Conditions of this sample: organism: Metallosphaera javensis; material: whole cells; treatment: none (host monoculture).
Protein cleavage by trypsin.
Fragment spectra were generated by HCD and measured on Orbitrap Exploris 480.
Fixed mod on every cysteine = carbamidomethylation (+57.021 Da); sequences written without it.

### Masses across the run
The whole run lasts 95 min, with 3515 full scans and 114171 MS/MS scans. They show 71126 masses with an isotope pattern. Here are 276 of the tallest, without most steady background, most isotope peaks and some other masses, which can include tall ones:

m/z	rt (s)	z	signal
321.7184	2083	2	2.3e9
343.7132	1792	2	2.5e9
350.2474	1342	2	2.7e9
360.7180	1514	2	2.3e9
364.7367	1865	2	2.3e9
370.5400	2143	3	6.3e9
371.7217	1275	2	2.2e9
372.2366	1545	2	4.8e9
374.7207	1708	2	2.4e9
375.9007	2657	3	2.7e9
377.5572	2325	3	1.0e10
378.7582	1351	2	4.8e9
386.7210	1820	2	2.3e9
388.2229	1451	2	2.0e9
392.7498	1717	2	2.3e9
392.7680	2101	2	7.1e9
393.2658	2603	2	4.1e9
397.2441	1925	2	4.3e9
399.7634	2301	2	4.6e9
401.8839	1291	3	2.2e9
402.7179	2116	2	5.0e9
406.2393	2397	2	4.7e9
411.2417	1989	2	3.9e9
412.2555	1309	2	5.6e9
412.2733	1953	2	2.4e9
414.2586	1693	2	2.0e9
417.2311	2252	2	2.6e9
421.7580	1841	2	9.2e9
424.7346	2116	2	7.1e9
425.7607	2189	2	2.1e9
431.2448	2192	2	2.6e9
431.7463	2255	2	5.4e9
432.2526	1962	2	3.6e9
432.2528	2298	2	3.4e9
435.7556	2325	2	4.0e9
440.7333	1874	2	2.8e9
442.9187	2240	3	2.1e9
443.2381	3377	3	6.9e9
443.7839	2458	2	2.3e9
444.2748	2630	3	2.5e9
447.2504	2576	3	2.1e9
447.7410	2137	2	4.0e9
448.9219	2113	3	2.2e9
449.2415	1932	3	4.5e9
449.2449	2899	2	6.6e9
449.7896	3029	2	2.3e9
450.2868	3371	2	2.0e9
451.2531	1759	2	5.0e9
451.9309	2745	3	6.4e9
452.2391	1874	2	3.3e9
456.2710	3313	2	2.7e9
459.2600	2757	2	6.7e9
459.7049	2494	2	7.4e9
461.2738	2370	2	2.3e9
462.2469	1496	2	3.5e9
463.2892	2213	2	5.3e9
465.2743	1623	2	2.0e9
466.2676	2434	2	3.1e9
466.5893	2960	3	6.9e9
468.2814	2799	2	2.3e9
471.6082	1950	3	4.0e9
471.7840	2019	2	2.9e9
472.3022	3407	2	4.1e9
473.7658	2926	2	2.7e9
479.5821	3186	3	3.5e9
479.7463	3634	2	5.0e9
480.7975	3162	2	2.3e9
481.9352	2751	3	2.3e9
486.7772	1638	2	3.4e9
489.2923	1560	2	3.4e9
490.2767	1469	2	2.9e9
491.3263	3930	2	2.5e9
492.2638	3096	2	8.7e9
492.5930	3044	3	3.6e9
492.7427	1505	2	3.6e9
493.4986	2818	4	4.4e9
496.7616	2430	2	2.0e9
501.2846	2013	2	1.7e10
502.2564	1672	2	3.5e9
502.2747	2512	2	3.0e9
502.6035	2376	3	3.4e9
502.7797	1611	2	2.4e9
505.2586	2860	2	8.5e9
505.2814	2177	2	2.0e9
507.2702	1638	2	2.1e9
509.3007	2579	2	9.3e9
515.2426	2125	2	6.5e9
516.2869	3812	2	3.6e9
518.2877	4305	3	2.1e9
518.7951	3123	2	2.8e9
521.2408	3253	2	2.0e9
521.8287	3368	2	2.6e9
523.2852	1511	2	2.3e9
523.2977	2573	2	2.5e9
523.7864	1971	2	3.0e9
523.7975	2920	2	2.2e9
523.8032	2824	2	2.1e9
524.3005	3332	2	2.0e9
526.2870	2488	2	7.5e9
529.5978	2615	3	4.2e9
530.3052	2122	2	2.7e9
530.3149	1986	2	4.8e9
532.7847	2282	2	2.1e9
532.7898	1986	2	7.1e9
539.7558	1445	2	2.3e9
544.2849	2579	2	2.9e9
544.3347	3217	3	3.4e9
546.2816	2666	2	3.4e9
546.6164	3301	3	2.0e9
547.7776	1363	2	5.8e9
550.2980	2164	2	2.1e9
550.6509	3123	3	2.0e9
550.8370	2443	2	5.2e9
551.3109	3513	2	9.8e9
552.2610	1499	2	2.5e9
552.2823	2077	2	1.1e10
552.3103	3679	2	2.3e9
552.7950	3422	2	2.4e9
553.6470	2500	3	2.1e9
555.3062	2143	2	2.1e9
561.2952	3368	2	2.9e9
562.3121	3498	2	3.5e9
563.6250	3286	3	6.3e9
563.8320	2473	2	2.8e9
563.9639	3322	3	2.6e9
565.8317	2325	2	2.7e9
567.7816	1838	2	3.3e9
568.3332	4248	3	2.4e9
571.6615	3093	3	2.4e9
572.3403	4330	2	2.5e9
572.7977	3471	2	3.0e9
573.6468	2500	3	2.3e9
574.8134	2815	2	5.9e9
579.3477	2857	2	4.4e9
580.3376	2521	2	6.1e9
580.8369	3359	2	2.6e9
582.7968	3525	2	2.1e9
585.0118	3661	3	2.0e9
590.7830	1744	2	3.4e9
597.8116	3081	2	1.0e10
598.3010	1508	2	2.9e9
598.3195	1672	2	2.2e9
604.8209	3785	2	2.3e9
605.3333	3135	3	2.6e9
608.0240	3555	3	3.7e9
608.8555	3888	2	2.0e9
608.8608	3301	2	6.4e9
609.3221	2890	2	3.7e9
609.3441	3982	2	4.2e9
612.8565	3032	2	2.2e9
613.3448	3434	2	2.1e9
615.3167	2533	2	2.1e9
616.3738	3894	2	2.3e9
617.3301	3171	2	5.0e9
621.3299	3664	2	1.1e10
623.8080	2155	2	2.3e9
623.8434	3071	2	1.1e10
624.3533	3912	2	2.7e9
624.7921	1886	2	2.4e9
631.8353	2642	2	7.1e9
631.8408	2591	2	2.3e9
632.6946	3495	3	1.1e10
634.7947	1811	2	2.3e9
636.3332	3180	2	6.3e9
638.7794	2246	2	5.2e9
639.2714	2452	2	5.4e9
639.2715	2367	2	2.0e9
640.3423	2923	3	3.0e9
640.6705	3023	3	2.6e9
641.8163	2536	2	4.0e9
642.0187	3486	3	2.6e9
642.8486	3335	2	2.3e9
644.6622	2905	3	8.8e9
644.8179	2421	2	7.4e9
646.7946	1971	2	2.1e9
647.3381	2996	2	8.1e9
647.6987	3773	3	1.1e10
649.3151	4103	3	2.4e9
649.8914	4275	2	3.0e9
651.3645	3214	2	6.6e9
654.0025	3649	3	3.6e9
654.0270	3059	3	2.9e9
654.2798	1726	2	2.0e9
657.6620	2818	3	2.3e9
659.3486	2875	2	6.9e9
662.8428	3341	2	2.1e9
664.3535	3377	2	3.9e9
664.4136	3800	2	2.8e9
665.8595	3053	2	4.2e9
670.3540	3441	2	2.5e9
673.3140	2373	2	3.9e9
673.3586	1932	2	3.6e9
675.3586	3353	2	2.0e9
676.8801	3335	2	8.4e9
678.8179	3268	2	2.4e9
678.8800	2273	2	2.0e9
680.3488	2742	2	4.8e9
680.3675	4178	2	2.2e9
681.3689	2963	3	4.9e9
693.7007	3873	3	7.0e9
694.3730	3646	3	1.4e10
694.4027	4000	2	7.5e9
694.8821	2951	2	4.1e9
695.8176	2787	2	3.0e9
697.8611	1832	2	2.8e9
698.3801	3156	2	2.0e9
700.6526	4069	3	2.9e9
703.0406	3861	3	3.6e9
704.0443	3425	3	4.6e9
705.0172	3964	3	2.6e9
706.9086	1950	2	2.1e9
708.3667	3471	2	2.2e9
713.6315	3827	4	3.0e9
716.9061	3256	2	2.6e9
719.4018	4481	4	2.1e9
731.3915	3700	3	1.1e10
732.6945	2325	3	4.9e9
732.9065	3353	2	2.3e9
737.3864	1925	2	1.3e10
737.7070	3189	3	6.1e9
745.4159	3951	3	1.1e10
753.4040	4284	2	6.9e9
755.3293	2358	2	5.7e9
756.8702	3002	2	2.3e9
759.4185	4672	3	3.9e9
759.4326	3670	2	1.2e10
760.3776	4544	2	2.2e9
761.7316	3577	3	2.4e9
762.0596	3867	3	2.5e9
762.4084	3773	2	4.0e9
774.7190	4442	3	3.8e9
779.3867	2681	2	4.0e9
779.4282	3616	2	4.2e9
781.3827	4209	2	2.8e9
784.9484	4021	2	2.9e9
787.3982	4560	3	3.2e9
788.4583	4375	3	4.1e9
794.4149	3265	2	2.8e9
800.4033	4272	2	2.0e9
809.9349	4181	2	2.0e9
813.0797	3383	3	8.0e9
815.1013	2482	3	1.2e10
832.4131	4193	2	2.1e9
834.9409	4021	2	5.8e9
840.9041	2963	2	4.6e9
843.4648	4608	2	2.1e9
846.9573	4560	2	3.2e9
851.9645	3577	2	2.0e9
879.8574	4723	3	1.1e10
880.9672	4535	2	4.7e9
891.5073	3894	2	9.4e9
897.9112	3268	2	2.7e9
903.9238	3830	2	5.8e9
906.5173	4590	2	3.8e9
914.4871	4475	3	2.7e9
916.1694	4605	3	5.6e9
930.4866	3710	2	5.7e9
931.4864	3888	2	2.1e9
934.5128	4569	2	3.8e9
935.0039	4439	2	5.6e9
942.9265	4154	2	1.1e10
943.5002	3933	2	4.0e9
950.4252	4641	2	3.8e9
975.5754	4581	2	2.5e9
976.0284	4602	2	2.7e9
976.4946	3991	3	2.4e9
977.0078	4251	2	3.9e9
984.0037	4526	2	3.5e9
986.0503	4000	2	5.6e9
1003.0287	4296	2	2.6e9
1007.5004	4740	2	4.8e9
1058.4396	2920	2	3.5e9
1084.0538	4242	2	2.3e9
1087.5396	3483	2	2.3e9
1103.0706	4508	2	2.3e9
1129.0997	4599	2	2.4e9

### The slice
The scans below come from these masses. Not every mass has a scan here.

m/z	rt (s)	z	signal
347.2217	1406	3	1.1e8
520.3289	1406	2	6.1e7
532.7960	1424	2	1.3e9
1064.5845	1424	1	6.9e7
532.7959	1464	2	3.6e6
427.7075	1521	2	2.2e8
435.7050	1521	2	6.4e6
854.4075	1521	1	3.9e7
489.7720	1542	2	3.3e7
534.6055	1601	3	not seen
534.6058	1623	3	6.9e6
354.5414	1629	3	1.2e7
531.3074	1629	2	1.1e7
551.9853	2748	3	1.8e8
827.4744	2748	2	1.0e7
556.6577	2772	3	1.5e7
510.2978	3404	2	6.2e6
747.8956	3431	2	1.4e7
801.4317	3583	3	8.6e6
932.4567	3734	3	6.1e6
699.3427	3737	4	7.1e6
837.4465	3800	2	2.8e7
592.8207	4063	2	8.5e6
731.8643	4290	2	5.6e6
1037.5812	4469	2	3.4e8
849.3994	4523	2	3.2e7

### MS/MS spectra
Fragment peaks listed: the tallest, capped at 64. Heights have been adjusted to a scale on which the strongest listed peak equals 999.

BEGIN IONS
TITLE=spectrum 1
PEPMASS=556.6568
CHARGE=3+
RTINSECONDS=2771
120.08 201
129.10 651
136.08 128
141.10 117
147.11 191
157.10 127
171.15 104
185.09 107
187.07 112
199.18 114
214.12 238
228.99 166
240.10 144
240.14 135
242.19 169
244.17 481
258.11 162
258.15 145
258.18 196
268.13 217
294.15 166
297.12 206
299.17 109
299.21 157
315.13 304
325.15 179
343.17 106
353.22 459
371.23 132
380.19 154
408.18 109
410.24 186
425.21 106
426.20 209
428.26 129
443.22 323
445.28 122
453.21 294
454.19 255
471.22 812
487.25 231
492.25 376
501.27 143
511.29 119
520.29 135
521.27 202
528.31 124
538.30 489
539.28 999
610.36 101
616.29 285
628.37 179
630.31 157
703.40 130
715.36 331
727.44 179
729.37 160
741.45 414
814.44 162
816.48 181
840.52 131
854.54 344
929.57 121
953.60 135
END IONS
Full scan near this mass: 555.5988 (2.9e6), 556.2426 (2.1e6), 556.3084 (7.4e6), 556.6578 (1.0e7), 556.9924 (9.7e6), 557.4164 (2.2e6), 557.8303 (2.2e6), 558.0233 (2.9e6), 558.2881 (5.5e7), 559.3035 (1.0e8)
Fragment matches: no assignments
Putative peptide: no confident match

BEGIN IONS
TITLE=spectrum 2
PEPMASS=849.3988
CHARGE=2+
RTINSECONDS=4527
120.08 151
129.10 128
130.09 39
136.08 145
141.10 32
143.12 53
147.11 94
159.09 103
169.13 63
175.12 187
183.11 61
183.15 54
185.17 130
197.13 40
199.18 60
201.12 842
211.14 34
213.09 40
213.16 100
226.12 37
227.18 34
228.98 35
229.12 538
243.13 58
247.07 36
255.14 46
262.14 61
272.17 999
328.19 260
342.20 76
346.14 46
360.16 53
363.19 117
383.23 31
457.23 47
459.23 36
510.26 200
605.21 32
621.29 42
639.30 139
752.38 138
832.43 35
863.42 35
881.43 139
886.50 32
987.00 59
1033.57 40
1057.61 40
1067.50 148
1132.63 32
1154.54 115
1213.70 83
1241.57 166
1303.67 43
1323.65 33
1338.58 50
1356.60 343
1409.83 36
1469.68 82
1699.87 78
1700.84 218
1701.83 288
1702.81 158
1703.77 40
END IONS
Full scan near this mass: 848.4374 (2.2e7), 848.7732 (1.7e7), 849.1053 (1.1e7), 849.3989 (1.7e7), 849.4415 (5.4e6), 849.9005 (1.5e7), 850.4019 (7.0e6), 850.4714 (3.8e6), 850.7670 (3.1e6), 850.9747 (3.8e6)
Fragment matches: 147.11 (y1), 262.14 (y2), 363.19 (y3), 510.26 (y4), 639.30 (y5), 752.38 (y6), 881.43 (y7), 1067.50 (y8), 1154.54 (y9), 1241.57 (y10), 621.29 (y10^2), 1356.60 (y11), 1469.68 (y12), 229.12 (b2), 342.20 (b3), 457.23 (b4), 129.10 (y1-H2O), 130.09 (y1-NH3), 863.42 (y7-H2O), 1338.58 (y11-H2O), 201.12 (a2), 199.18 (internal LI-CO), 227.18 (internal LI), 243.13 (internal EL), 120.08 (imm(F)), 159.09 (imm(W))
Putative peptide: DLIDSSWELEFTDK
Estimated confidence: 0.99

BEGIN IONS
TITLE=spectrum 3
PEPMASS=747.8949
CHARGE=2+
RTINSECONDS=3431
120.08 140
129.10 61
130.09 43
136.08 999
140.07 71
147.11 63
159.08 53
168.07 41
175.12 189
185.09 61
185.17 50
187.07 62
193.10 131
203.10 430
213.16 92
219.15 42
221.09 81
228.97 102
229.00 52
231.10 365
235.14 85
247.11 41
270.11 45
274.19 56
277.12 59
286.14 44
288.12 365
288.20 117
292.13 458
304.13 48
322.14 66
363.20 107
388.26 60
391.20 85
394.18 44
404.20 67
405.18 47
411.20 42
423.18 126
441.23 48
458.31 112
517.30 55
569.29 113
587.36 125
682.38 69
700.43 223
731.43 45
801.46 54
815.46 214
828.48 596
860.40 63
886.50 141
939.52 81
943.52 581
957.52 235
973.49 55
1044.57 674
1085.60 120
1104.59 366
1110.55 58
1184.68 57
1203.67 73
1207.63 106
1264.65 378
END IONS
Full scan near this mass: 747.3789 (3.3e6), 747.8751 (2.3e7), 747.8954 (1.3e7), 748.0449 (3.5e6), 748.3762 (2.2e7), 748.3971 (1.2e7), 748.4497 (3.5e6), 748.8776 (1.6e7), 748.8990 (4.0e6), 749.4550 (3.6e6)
Fragment matches: 147.11 (y1), 388.26 (y3), 517.30 (y4), 731.43 (y6), 828.48 (y7), 957.52 (y8), 1104.59 (y9), 1203.67 (y10), 292.13 (b3), 391.20 (b4), 129.10 (y1-H2O), 130.09 (y1-NH3), 939.52 (y8-H2O), 363.20 (a4), 441.23 (internal EPTL), 569.29 (internal PTLEQ), 682.38 (internal PTLEQI), 120.08 (imm(F)), 136.08 (imm(Y))
Putative peptide: AGYVFEPTLEQIK
Estimated confidence: 0.99
Likely interfering peptide: TEGYTGADLEALVR (2+, m/z 747.87): 175.12 (y1), 231.10 (b2), 274.19 (y2), 288.12 (b3), 458.31 (y4), 700.43 (y6), 815.46 (y7), 886.50 (y8), 943.52 (y9), 1044.57 (y10), 1264.65 (y12)

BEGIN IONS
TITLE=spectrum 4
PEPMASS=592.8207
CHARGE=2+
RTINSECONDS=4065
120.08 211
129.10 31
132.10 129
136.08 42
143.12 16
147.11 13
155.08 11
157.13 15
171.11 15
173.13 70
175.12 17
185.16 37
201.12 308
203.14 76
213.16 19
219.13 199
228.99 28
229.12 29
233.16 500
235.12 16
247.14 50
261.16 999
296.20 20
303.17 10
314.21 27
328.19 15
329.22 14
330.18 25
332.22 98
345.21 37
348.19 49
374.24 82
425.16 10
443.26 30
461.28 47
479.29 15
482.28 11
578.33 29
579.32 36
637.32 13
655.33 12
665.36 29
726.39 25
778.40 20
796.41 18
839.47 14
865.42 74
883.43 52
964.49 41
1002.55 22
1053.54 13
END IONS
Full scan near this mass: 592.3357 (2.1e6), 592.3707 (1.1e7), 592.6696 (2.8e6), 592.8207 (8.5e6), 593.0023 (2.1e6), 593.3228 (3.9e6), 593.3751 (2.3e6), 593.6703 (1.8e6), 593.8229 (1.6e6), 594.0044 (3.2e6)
Fragment matches: 132.10 (y1), 203.14 (y2), 229.12 (b2), 328.19 (b3), 578.33 (b5), 665.36 (b6), 796.41 (b7), 883.43 (b8), 1053.54 (b10), 778.40 (b7-H2O), 865.42 (b8-H2O), 964.49 (b9-H2O), 201.12 (a2)
Putative peptide: DLVLHSMSVAL
Estimated confidence: 0.99

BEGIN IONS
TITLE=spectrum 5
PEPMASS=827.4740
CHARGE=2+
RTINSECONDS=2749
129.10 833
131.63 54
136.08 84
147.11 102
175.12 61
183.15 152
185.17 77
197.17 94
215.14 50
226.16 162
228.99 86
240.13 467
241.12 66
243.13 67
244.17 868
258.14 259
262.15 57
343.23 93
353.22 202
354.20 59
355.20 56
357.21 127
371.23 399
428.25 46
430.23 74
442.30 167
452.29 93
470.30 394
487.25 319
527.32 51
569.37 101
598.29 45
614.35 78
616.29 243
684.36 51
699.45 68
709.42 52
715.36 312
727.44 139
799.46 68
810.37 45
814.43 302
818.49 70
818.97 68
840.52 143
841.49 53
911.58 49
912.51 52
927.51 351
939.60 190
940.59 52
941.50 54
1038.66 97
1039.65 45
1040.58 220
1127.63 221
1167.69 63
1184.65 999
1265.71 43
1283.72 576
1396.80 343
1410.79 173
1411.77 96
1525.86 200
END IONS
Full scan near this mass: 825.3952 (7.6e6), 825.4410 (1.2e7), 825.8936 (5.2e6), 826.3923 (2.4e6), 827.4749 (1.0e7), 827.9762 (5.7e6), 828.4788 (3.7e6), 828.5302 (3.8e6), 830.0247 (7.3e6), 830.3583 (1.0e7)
Fragment matches: 147.11 (y1), 244.17 (y2), 430.23 (y4), 487.25 (y5), 616.29 (y6), 715.36 (y7), 814.43 (y8), 927.51 (y9), 1127.63 (y11), 1184.65 (y12), 1283.72 (y13), 1396.80 (y14), 1525.86 (y15), 258.14 (b2), 371.23 (b3), 470.30 (b4), 527.32 (b5), 614.35 (b6), 727.44 (b7), 840.52 (b8), 939.60 (b9), 1038.66 (b10), 1410.79 (b14), 129.10 (y1-H2O), 226.16 (y2-H2O), 355.20 (y3-H2O), 1265.71 (y13-H2O), 240.13 (b2-H2O), 241.12 (b2-NH3), 353.22 (b3-H2O), 354.20 (b3-NH3), 452.29 (b4-H2O), 709.42 (b7-H2O), 343.23 (a3), 442.30 (a4), 699.45 (a7), 818.97 (p-NH3^2), 215.14 (internal EI-CO), 243.13 (internal EI), 357.21 (internal IVGS)
Putative peptide: KEIVGSLLVVEGGEPK
Estimated confidence: 0.99

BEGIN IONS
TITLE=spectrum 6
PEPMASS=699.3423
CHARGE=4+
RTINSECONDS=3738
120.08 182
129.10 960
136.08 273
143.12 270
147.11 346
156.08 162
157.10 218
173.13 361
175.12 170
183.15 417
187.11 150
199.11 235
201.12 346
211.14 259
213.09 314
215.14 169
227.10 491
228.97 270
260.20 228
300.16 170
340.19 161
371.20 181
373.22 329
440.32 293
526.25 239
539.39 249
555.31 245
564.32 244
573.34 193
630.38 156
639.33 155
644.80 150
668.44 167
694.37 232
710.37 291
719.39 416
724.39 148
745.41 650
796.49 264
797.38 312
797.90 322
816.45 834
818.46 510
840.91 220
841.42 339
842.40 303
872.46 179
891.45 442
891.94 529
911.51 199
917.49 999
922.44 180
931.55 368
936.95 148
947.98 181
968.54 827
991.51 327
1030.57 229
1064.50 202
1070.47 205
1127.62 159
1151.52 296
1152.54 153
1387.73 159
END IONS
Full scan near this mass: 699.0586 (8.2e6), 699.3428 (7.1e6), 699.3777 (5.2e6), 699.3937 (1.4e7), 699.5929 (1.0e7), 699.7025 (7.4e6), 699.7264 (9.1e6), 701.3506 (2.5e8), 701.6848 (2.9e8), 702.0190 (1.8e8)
Fragment matches: 175.12 (y1), 373.22 (y3), 573.34 (y5), 1064.50 (y10), 1151.52 (y11), 644.80 (y12^2), 936.95 (y18^2), 842.40 (y24^3), 157.10 (b2), 129.10 (a2)
Putative peptide: GVLGVVMEHVEEAGVHSGDSTMSIPTR
Estimated confidence: 0.90

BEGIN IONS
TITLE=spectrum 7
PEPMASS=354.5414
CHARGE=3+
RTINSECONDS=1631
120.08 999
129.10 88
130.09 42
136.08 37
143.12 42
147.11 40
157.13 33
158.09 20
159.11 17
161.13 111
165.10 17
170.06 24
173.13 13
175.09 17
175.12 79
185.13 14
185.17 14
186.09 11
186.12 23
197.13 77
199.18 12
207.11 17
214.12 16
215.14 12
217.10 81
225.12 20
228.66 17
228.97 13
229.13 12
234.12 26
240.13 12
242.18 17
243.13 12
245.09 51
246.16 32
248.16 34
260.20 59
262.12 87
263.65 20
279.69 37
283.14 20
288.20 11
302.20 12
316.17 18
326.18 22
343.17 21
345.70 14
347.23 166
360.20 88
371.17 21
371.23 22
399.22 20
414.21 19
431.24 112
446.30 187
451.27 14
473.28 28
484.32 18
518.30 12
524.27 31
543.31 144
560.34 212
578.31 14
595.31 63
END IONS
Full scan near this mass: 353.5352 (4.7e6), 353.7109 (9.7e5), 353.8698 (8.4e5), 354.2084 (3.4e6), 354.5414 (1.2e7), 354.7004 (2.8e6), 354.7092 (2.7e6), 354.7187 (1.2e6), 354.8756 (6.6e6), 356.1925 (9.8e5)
Fragment matches: 175.12 (y1), 246.16 (y2), 360.20 (y3), 431.24 (y4), 578.31 (y5), 242.18 (b2), 371.23 (b3), 484.32 (b4), 158.09 (y1-NH3), 229.13 (y2-NH3), 343.17 (y3-NH3), 414.21 (y4-NH3), 186.09 (internal AN), 215.14 (internal EL-CO), 225.12 (internal EL-H2O), 243.13 (internal EL), 518.30 (internal KELF), 120.08 (imm(F))
Putative peptide: LKELFANAR
Estimated confidence: 0.99

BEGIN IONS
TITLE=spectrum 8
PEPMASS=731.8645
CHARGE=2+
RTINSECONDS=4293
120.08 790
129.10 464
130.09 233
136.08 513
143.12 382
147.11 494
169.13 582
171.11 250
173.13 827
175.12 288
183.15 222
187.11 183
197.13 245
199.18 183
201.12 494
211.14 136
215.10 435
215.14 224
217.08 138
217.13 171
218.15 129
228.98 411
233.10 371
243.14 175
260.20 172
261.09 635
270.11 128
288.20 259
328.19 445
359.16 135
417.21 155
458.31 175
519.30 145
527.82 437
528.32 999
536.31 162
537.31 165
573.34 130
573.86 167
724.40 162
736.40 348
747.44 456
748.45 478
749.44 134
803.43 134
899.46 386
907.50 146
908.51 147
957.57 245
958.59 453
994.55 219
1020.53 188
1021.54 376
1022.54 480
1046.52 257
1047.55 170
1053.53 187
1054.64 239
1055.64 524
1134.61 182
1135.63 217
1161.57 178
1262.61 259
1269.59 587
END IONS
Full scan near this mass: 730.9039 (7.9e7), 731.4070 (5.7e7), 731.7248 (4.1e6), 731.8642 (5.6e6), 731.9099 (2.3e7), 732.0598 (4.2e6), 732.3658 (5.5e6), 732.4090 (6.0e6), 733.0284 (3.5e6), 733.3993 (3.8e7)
Fragment matches: 175.12 (y1), 458.31 (y4), 573.34 (y5), 736.40 (y6), 899.46 (y7), 1046.52 (y8), 1161.57 (y9), 1262.61 (y10), 201.12 (b2), 173.13 (a2), 120.08 (imm(F)), 136.08 (imm(Y))
Putative peptide: SLTDFYYDLAVR
Estimated confidence: 0.99

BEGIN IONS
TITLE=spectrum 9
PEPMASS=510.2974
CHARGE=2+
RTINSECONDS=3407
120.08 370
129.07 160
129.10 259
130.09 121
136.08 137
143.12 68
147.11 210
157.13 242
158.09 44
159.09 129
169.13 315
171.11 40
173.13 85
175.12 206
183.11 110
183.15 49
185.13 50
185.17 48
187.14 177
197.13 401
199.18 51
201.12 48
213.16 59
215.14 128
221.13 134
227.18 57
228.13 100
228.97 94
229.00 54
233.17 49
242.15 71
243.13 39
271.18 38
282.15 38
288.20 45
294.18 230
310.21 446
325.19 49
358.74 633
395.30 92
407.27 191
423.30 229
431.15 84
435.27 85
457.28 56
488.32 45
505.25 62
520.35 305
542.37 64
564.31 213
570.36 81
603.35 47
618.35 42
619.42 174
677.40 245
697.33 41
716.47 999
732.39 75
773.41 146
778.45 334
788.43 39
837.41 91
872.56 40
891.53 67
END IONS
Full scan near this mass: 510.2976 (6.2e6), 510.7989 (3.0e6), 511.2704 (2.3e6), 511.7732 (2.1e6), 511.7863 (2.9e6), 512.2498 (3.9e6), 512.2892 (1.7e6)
Fragment matches: 175.12 (y1), 288.20 (y2), 435.27 (y3), 564.31 (y4), 677.40 (y5), 778.45 (y6), 891.53 (y7), 129.07 (b2), 242.15 (b3), 732.39 (b7), 158.09 (y1-NH3), 271.18 (y2-NH3), 325.19 (b4-H2O), 120.08 (imm(F))
Putative peptide: GALTLEFIR
Estimated confidence: 0.99

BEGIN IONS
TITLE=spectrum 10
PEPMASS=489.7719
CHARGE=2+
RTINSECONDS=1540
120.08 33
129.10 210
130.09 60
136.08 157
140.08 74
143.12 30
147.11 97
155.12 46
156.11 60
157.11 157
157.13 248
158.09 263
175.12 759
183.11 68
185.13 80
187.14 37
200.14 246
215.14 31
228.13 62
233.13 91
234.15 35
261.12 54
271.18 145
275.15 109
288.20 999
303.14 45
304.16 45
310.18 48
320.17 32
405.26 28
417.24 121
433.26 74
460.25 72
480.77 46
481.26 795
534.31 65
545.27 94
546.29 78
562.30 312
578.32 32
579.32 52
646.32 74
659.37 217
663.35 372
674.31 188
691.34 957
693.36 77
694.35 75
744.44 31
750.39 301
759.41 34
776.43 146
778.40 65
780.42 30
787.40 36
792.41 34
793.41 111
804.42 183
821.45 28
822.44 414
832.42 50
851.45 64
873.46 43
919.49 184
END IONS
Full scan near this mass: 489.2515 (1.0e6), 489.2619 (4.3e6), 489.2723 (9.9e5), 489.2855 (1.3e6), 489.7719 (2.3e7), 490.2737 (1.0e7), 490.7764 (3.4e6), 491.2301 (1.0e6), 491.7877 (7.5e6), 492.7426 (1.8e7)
Fragment matches: no assignments
Putative peptide: unknown

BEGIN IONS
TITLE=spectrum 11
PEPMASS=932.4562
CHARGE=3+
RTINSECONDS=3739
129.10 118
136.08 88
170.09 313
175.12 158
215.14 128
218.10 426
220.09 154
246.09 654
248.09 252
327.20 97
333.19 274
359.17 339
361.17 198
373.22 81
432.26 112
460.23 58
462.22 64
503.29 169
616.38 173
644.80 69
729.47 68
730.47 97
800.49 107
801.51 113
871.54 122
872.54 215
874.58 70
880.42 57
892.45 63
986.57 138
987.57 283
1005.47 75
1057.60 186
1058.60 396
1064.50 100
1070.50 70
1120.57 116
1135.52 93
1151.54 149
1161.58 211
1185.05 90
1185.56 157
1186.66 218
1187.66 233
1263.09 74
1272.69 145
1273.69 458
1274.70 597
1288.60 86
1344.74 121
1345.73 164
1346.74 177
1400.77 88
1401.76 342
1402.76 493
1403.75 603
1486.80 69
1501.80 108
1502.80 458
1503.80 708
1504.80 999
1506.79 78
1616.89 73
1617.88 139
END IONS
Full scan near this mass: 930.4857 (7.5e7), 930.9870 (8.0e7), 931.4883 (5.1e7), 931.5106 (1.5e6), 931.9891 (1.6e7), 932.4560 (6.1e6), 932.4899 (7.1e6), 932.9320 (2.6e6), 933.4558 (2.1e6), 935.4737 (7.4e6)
Fragment matches: 175.12 (y1), 373.22 (y3), 892.45 (y8), 1064.50 (y10), 1151.54 (y11), 1288.60 (y12), 644.80 (y12^2), 1005.47 (y19^2), 1135.52 (y21^2), 1185.05 (y22^2), 1263.09 (y24^2), 327.20 (b4), 129.10 (a2), 1185.56 (y22^2+i)
Putative peptide: GVLGVVMEHVEEAGVHSGDSTMSIPTR via the M+1 peak
Estimated confidence: 0.90

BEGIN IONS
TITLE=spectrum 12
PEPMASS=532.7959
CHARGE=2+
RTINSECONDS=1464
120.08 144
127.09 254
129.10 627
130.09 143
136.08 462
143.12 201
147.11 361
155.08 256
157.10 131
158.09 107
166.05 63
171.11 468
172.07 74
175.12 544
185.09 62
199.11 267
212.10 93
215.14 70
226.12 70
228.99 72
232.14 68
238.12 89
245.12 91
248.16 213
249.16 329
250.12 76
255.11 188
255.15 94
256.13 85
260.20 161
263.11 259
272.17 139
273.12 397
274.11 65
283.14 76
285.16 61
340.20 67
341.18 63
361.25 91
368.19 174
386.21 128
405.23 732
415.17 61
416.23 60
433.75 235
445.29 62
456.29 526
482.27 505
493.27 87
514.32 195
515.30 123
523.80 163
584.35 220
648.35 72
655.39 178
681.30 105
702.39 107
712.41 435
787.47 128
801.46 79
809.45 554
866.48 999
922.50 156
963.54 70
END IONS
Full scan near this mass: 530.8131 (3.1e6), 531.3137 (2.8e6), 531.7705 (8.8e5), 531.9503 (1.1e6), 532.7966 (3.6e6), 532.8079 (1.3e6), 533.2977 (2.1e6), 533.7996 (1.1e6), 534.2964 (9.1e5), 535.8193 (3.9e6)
Fragment matches: 175.12 (y1), 456.29 (y4), 584.35 (y5), 655.39 (y6), 712.41 (y7), 405.23 (y8^2), 866.48 (y9), 433.75 (y9^2), 963.54 (y10), 482.27 (y10^2), 199.11 (b2), 256.13 (b3), 158.09 (y1-NH3), 238.12 (b3-H2O), 171.11 (a2), 127.09 (internal PG-CO), 155.08 (internal PG), 212.10 (internal GPG), 226.12 (internal QP), 283.14 (internal GPGA), 368.19 (internal AQPA)
Putative peptide: TPGPGAQPAIR
Estimated confidence: 0.99

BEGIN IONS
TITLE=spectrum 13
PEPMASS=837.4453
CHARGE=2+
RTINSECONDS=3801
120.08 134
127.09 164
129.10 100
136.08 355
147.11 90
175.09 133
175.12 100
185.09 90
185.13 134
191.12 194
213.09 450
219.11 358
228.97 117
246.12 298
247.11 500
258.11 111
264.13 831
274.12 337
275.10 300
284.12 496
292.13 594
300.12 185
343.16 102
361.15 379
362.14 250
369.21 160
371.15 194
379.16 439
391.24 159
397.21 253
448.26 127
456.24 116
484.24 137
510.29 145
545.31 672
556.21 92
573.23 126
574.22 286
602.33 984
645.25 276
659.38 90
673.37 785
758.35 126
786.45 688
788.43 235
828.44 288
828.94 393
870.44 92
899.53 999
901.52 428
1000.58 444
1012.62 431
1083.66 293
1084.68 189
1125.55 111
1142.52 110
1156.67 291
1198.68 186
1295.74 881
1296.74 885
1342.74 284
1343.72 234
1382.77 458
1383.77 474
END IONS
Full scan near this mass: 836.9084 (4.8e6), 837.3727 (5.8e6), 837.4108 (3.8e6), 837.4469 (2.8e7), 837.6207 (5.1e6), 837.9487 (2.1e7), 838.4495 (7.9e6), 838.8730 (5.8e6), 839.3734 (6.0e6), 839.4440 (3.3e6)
Fragment matches: no assignments
Putative peptide: no peptide assigned

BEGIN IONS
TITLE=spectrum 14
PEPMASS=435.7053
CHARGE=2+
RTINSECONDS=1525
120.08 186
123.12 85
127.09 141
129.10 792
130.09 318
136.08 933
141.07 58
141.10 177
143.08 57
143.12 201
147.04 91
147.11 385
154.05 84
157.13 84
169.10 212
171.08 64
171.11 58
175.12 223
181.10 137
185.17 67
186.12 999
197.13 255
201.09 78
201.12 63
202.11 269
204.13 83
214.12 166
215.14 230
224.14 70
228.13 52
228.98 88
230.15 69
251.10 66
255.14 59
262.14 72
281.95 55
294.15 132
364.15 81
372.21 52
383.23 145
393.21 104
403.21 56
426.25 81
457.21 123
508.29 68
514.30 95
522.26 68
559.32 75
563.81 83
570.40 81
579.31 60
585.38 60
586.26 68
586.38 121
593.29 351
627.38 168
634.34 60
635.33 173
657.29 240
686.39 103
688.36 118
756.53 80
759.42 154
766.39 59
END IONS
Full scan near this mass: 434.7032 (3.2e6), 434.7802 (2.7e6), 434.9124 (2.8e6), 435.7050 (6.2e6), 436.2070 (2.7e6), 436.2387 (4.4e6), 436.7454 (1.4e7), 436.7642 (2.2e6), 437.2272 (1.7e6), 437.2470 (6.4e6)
Fragment matches: 147.11 (y1), 294.15 (y2), 457.21 (y3), 586.26 (y4), 657.29 (y5), 214.12 (b2), 129.10 (y1-H2O), 130.09 (y1-NH3), 230.15 (y2-CH4SO), 393.21 (y3-CH4SO), 522.26 (y4-CH4SO), 593.29 (y5-CH4SO), 186.12 (a2), 364.15 (internal AEY), 136.08 (imm(Y))
Putative peptide: NVAEYM(ox)K
Estimated confidence: 0.99

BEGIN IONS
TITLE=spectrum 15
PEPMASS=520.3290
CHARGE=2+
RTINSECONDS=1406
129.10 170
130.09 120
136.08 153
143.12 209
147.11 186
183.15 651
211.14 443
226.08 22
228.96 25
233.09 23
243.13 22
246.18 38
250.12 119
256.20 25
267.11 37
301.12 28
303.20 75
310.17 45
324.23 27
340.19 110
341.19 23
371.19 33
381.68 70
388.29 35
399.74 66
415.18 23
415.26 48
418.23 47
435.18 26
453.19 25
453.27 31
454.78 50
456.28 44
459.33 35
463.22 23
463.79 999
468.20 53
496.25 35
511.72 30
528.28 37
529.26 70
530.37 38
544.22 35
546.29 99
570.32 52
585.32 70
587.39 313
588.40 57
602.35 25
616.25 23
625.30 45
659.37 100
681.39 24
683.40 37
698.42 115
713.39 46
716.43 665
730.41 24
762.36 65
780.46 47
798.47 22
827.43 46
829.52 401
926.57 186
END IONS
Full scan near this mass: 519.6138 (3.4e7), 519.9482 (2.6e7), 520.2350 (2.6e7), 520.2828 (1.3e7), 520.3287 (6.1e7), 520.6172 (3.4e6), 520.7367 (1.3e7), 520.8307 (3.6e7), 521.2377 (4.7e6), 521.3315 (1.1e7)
Fragment matches: 147.11 (y1), 246.18 (y2), 388.29 (y3), 459.33 (y4), 530.37 (y5), 587.39 (y6), 716.43 (y7), 829.52 (y8), 415.26 (y8^2), 926.57 (y9), 463.79 (y9^2), 211.14 (b2), 324.23 (b3), 453.27 (b4), 129.10 (y1-H2O), 130.09 (y1-NH3), 698.42 (y7-H2O), 454.78 (y9-H2O^2), 183.15 (a2), 243.13 (internal IE), 340.19 (internal PIE), 371.19 (internal IEGA)
Putative peptide: IPIEGAAK(me)VK
Estimated confidence: 0.90

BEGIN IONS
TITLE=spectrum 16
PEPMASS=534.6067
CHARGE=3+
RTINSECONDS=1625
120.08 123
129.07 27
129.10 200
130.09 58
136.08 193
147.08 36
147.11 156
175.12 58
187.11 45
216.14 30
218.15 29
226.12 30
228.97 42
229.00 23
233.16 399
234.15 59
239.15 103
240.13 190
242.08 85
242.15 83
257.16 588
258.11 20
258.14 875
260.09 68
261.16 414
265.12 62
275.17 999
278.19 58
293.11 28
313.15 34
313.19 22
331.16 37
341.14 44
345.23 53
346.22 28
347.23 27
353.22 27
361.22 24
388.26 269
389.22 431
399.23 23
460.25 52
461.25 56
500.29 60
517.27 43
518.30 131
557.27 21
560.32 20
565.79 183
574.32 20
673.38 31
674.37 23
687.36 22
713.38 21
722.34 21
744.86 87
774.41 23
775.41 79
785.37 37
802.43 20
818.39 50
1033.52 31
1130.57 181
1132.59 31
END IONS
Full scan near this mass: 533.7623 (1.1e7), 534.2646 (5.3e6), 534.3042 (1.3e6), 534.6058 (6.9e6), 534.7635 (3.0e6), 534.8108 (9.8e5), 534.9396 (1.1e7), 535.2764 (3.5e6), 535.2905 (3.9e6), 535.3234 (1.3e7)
Fragment matches: 147.11 (y1), 218.15 (y2), 574.32 (y5), 818.39 (y7), 1033.52 (y9), 517.27 (y9^2), 1130.57 (y10), 565.79 (y10^2), 687.36 (y13^2), 744.86 (y14^2), 129.10 (y1-H2O), 130.09 (y1-NH3), 557.27 (y10-NH3^2), 258.14 (a3), 242.08 (internal N(deam)GS-H2O), 260.09 (internal N(deam)GS), 313.15 (internal SKD-H2O), 313.19 (internal PSK), 331.16 (internal SKD)
Putative peptide: IN(deam)GSVPSKDEIDQAK
Estimated confidence: 0.65

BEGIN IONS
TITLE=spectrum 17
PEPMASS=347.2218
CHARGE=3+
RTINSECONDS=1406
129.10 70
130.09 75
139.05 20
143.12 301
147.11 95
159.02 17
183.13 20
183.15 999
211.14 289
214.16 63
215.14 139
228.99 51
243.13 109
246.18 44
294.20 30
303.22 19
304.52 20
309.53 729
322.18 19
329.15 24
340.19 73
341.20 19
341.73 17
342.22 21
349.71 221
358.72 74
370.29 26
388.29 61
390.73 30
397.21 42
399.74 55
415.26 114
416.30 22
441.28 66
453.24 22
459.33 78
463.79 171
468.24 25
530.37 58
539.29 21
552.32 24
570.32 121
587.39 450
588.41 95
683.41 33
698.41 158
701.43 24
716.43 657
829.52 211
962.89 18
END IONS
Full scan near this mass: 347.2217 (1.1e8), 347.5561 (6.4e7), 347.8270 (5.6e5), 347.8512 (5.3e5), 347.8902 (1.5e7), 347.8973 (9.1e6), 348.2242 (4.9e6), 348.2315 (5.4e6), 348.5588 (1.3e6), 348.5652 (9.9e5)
Same neutral mass as scan 15, at another charge and at about the same time. Shared peaks include scan 15's y3, y4, y5, y6, y7, y8, y8^2 and y9^2.
Fragment matches: 147.11 (y1), 246.18 (y2), 388.29 (y3), 459.33 (y4), 530.37 (y5), 587.39 (y6), 294.20 (y6^2), 716.43 (y7), 358.72 (y7^2), 829.52 (y8), 415.26 (y8^2), 463.79 (y9^2), 309.53 (y9^3), 211.14 (b2), 129.10 (y1-H2O), 130.09 (y1-NH3), 698.41 (y7-H2O), 349.71 (y7-H2O^2), 183.15 (a2), 214.16 (internal AK(me)), 215.14 (internal IE-CO), 243.13 (internal IE), 322.18 (internal PIE-H2O), 329.15 (internal EGAA), 340.19 (internal PIE), 342.22 (internal GAAK(me)), 397.21 (internal PIEG), 539.29 (internal PIEGAA)
Putative peptide: IPIEGAAK(me)VK
Estimated confidence: 0.90

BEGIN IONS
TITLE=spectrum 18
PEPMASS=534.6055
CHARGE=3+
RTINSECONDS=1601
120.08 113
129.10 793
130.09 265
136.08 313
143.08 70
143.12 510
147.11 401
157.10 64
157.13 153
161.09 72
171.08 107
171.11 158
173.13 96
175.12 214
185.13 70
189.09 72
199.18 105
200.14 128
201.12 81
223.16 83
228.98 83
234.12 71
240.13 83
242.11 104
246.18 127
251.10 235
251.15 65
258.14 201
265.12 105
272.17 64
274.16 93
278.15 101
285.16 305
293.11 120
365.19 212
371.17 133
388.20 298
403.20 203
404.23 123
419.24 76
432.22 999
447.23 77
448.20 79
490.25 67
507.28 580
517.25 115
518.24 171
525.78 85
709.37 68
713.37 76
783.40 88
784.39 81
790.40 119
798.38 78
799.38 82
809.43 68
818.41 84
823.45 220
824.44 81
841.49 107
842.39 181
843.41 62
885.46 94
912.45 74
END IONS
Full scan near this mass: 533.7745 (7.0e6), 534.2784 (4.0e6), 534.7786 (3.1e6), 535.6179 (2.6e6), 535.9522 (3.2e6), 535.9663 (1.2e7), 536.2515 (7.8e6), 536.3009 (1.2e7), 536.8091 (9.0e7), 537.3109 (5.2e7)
Fragment matches: no assignments
Putative peptide: unassigned

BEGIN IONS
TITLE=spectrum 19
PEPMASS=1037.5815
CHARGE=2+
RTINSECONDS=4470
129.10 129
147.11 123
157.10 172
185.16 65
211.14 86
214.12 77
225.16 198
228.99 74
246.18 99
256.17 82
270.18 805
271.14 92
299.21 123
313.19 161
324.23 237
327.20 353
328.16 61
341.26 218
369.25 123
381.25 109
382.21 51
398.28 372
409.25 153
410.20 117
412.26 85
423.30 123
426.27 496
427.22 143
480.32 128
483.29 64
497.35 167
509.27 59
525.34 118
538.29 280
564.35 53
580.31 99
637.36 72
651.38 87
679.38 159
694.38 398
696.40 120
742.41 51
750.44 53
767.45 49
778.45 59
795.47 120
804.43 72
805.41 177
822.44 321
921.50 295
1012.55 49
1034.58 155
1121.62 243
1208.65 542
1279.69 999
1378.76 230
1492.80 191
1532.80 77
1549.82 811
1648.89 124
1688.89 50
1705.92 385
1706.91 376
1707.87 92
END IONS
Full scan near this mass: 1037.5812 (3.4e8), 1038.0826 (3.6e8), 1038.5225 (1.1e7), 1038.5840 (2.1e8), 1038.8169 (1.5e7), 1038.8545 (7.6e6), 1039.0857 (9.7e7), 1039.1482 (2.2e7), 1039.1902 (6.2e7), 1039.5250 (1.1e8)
Fragment matches: 147.11 (y1), 246.18 (y2), 409.25 (y3), 538.29 (y4), 637.36 (y5), 694.38 (y6), 822.44 (y7), 921.50 (y8), 1034.58 (y9), 1121.62 (y10), 1208.65 (y11), 1279.69 (y12), 1378.76 (y13), 1492.80 (y14), 1549.82 (y15), 1648.89 (y16), 1705.92 (y17), 157.10 (b2), 270.18 (b3), 369.25 (b4), 426.27 (b5), 525.34 (b6), 696.40 (b8), 795.47 (b9), 804.43 (y7-H2O), 805.41 (y7-NH3), 1532.80 (y15-NH3), 1688.89 (y17-NH3), 564.35 (b7-H2O), 679.38 (b8-NH3), 778.45 (b9-NH3), 129.10 (a2), 341.26 (a4), 398.28 (a5), 497.35 (a6), 214.12 (internal NV), 256.17 (internal VGV), 271.14 (internal VGN), 313.19 (internal VGVG), 327.20 (internal GIVG), 328.16 (internal GVGN)
Putative peptide: VGIVGVGNVASSLVQGVEYVK
Estimated confidence: 0.99

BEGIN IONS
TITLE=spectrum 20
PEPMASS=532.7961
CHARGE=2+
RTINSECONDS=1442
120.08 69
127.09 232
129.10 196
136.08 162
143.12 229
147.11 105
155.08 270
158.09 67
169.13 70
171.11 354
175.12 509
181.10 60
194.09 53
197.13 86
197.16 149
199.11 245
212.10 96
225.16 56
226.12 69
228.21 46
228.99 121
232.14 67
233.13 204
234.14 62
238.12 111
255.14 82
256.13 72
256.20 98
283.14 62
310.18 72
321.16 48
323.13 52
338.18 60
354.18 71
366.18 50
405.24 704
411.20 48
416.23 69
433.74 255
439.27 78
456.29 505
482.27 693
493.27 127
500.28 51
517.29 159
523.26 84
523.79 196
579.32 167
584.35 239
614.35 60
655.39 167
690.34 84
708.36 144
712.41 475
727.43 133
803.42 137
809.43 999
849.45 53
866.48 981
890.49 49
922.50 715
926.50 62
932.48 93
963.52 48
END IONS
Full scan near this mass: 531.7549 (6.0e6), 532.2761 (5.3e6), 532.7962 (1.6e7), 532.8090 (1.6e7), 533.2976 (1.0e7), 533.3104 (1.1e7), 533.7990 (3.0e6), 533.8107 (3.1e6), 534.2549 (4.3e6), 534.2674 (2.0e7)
The same precursor as scan 12 and at about the same time. Recurring here: scan 12's y4, y5, y6, y7, y8^2, y9, y9^2 and y10^2.
Fragment matches: 175.12 (y1), 456.29 (y4), 584.35 (y5), 655.39 (y6), 712.41 (y7), 405.24 (y8^2), 866.48 (y9), 433.74 (y9^2), 482.27 (y10^2), 199.11 (b2), 256.13 (b3), 158.09 (y1-NH3), 439.27 (y4-NH3), 849.45 (y9-NH3), 181.10 (b2-H2O), 238.12 (b3-H2O), 171.11 (a2), 523.79 (p-H2O^2), 127.09 (internal PG-CO), 155.08 (internal PG), 212.10 (internal GPG), 226.12 (internal QP), 283.14 (internal GPGA), 354.18 (internal PGAQ)
Putative peptide: TPGPGAQPAIR
Estimated confidence: 0.99

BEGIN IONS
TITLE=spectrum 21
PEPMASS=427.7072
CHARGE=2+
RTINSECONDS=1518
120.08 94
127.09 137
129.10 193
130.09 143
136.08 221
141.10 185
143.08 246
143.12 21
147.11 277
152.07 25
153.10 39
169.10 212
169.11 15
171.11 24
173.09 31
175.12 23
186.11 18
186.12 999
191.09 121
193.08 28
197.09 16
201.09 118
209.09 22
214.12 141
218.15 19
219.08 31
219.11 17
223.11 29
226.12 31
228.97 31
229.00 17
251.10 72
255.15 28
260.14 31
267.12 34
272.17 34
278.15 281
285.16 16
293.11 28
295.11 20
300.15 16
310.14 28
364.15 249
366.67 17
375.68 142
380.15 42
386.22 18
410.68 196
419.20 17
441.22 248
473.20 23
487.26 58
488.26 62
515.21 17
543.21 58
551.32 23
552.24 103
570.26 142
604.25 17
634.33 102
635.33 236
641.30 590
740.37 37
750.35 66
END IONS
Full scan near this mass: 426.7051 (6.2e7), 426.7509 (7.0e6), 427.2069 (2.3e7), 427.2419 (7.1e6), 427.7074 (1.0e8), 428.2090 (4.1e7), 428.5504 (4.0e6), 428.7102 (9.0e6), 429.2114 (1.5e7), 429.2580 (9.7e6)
Compared with scan 14, this peptide measures about 16.00 Da lighter. Recurring here: scan 14's b2 and y1. Moved by the same mass: scan 14's y2 to 278.15, y3 to 441.22, y4 to 570.26, y5 to 641.30.
Fragment matches: 147.11 (y1), 278.15 (y2), 441.22 (y3), 570.26 (y4), 641.30 (y5), 214.12 (b2), 285.16 (b3), 129.10 (y1-H2O), 130.09 (y1-NH3), 260.14 (y2-H2O), 552.24 (y4-H2O), 197.09 (b2-NH3), 186.12 (a2), 419.20 (p-NH3^2), 143.12 (internal VA-CO), 171.11 (internal VA), 173.09 (internal AE-CO), 201.09 (internal AE), 267.12 (internal YM-CO), 293.11 (internal EY), 295.11 (internal YM), 300.15 (internal VAE), 364.15 (internal AEY), 136.08 (imm(Y))
Putative peptide: NVAEYMK
Estimated confidence: 0.99

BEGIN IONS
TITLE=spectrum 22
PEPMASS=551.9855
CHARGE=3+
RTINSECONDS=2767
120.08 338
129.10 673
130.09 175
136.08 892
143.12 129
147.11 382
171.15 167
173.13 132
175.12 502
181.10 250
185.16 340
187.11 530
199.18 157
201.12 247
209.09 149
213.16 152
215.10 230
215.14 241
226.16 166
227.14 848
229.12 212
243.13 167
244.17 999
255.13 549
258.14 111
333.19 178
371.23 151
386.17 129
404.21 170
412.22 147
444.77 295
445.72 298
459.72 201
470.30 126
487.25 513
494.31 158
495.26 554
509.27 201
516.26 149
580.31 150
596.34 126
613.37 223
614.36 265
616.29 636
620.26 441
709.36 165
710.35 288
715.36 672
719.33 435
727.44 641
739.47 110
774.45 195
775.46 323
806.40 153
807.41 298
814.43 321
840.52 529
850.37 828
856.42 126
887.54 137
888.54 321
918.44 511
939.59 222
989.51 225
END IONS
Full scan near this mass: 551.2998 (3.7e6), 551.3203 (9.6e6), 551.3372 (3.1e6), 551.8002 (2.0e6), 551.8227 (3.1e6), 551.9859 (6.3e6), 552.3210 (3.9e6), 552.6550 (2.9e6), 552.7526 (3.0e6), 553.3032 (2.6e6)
The same neutral mass as scan 5, in a different charge state and at about the same time. Recurring here: that scan's b8, b9, y1, y2, y5, y6, y7 and y8.
Fragment matches: 147.11 (y1), 244.17 (y2), 187.11 (y3^2), 487.25 (y5), 616.29 (y6), 715.36 (y7), 814.43 (y8), 258.14 (b2), 371.23 (b3), 470.30 (b4), 614.36 (b6), 727.44 (b7), 840.52 (b8), 939.59 (b9), 129.10 (y1-H2O), 130.09 (y1-NH3), 226.16 (y2-H2O), 227.14 (y2-NH3), 412.22 (y4-H2O), 596.34 (b6-H2O)
Putative peptide: KEIVGSLLVVEGGEPK
Estimated confidence: 0.99

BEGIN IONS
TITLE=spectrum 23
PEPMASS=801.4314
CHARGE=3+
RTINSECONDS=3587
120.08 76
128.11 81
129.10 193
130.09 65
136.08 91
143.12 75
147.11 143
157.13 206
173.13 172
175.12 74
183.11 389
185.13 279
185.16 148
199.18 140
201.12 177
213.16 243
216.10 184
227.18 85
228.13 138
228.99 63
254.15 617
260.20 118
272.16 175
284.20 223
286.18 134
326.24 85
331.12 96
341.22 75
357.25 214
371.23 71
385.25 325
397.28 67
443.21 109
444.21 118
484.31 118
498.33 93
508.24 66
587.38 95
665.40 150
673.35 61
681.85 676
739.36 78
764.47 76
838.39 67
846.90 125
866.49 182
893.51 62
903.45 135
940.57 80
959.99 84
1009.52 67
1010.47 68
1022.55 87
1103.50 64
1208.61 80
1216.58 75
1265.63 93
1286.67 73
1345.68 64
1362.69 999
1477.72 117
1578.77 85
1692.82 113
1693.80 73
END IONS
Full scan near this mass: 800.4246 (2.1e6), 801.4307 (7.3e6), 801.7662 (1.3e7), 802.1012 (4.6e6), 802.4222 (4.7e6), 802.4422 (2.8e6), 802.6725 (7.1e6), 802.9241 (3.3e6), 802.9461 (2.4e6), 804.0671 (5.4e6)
Fragment matches: 147.11 (y1), 260.20 (y2), 665.40 (y5), 764.47 (y6), 893.51 (y7), 1022.55 (y8), 1208.61 (y10), 1265.63 (y11), 1362.69 (y12), 681.85 (y12^2), 1477.72 (y13), 739.36 (y13^2), 1578.77 (y14), 1692.82 (y15), 846.90 (y15^2), 903.45 (y16^2), 959.99 (y17^2), 1009.52 (y18^2), 201.12 (b2), 272.16 (b3), 385.25 (b4), 484.31 (b5), 129.10 (y1-H2O), 130.09 (y1-NH3), 1345.68 (y12-NH3), 673.35 (y12-NH3^2), 838.39 (y15-NH3^2), 183.11 (b2-H2O), 254.15 (b3-H2O), 173.13 (a2), 357.25 (a4), 157.13 (internal AI-CO), 185.13 (internal AI), 185.16 (internal IV-CO), 199.18 (internal LI-CO), 213.16 (internal IV), 216.10 (internal NT), 227.18 (internal LI), 228.13 (internal IN), 284.20 (internal AIV), 286.18 (internal TAI), 326.24 (internal IVL), 331.12 (internal NTD), 341.22 (internal LIN), 397.28 (internal AIVL), 444.21 (internal INTD), 136.08 (imm(Y))
Putative peptide: VTAIVLINTDPGGEEEVYNKLK
Estimated confidence: 0.99

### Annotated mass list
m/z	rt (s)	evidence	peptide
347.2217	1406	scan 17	IPIEGAAK(me)VK
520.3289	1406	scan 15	IPIEGAAK(me)VK
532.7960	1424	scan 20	TPGPGAQPAIR
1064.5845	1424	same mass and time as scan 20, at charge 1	TPGPGAQPAIR
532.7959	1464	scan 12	TPGPGAQPAIR
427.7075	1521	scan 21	NVAEYMK
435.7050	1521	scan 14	NVAEYM(ox)K
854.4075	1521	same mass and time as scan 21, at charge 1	NVAEYMK
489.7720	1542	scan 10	unknown
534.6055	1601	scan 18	unknown
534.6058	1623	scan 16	IN(deam)GSVPSKDEIDQAK (uncertain)
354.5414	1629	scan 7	LKELFANAR
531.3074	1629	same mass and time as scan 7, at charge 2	LKELFANAR
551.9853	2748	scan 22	KEIVGSLLVVEGGEPK
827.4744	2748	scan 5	KEIVGSLLVVEGGEPK
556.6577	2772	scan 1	unknown
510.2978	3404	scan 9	GALTLEFIR
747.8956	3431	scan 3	AGYVFEPTLEQIK
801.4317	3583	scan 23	VTAIVLINTDPGGEEEVYNKLK
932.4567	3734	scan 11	GVLGVVMEHVEEAGVHSGDSTMSIPTR via the M+1 peak
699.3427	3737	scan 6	GVLGVVMEHVEEAGVHSGDSTMSIPTR
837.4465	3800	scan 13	unknown
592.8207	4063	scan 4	DLVLHSMSVAL
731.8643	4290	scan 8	SLTDFYYDLAVR
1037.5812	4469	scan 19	VGIVGVGNVASSLVQGVEYVK
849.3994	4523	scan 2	DLIDSSWELEFTDK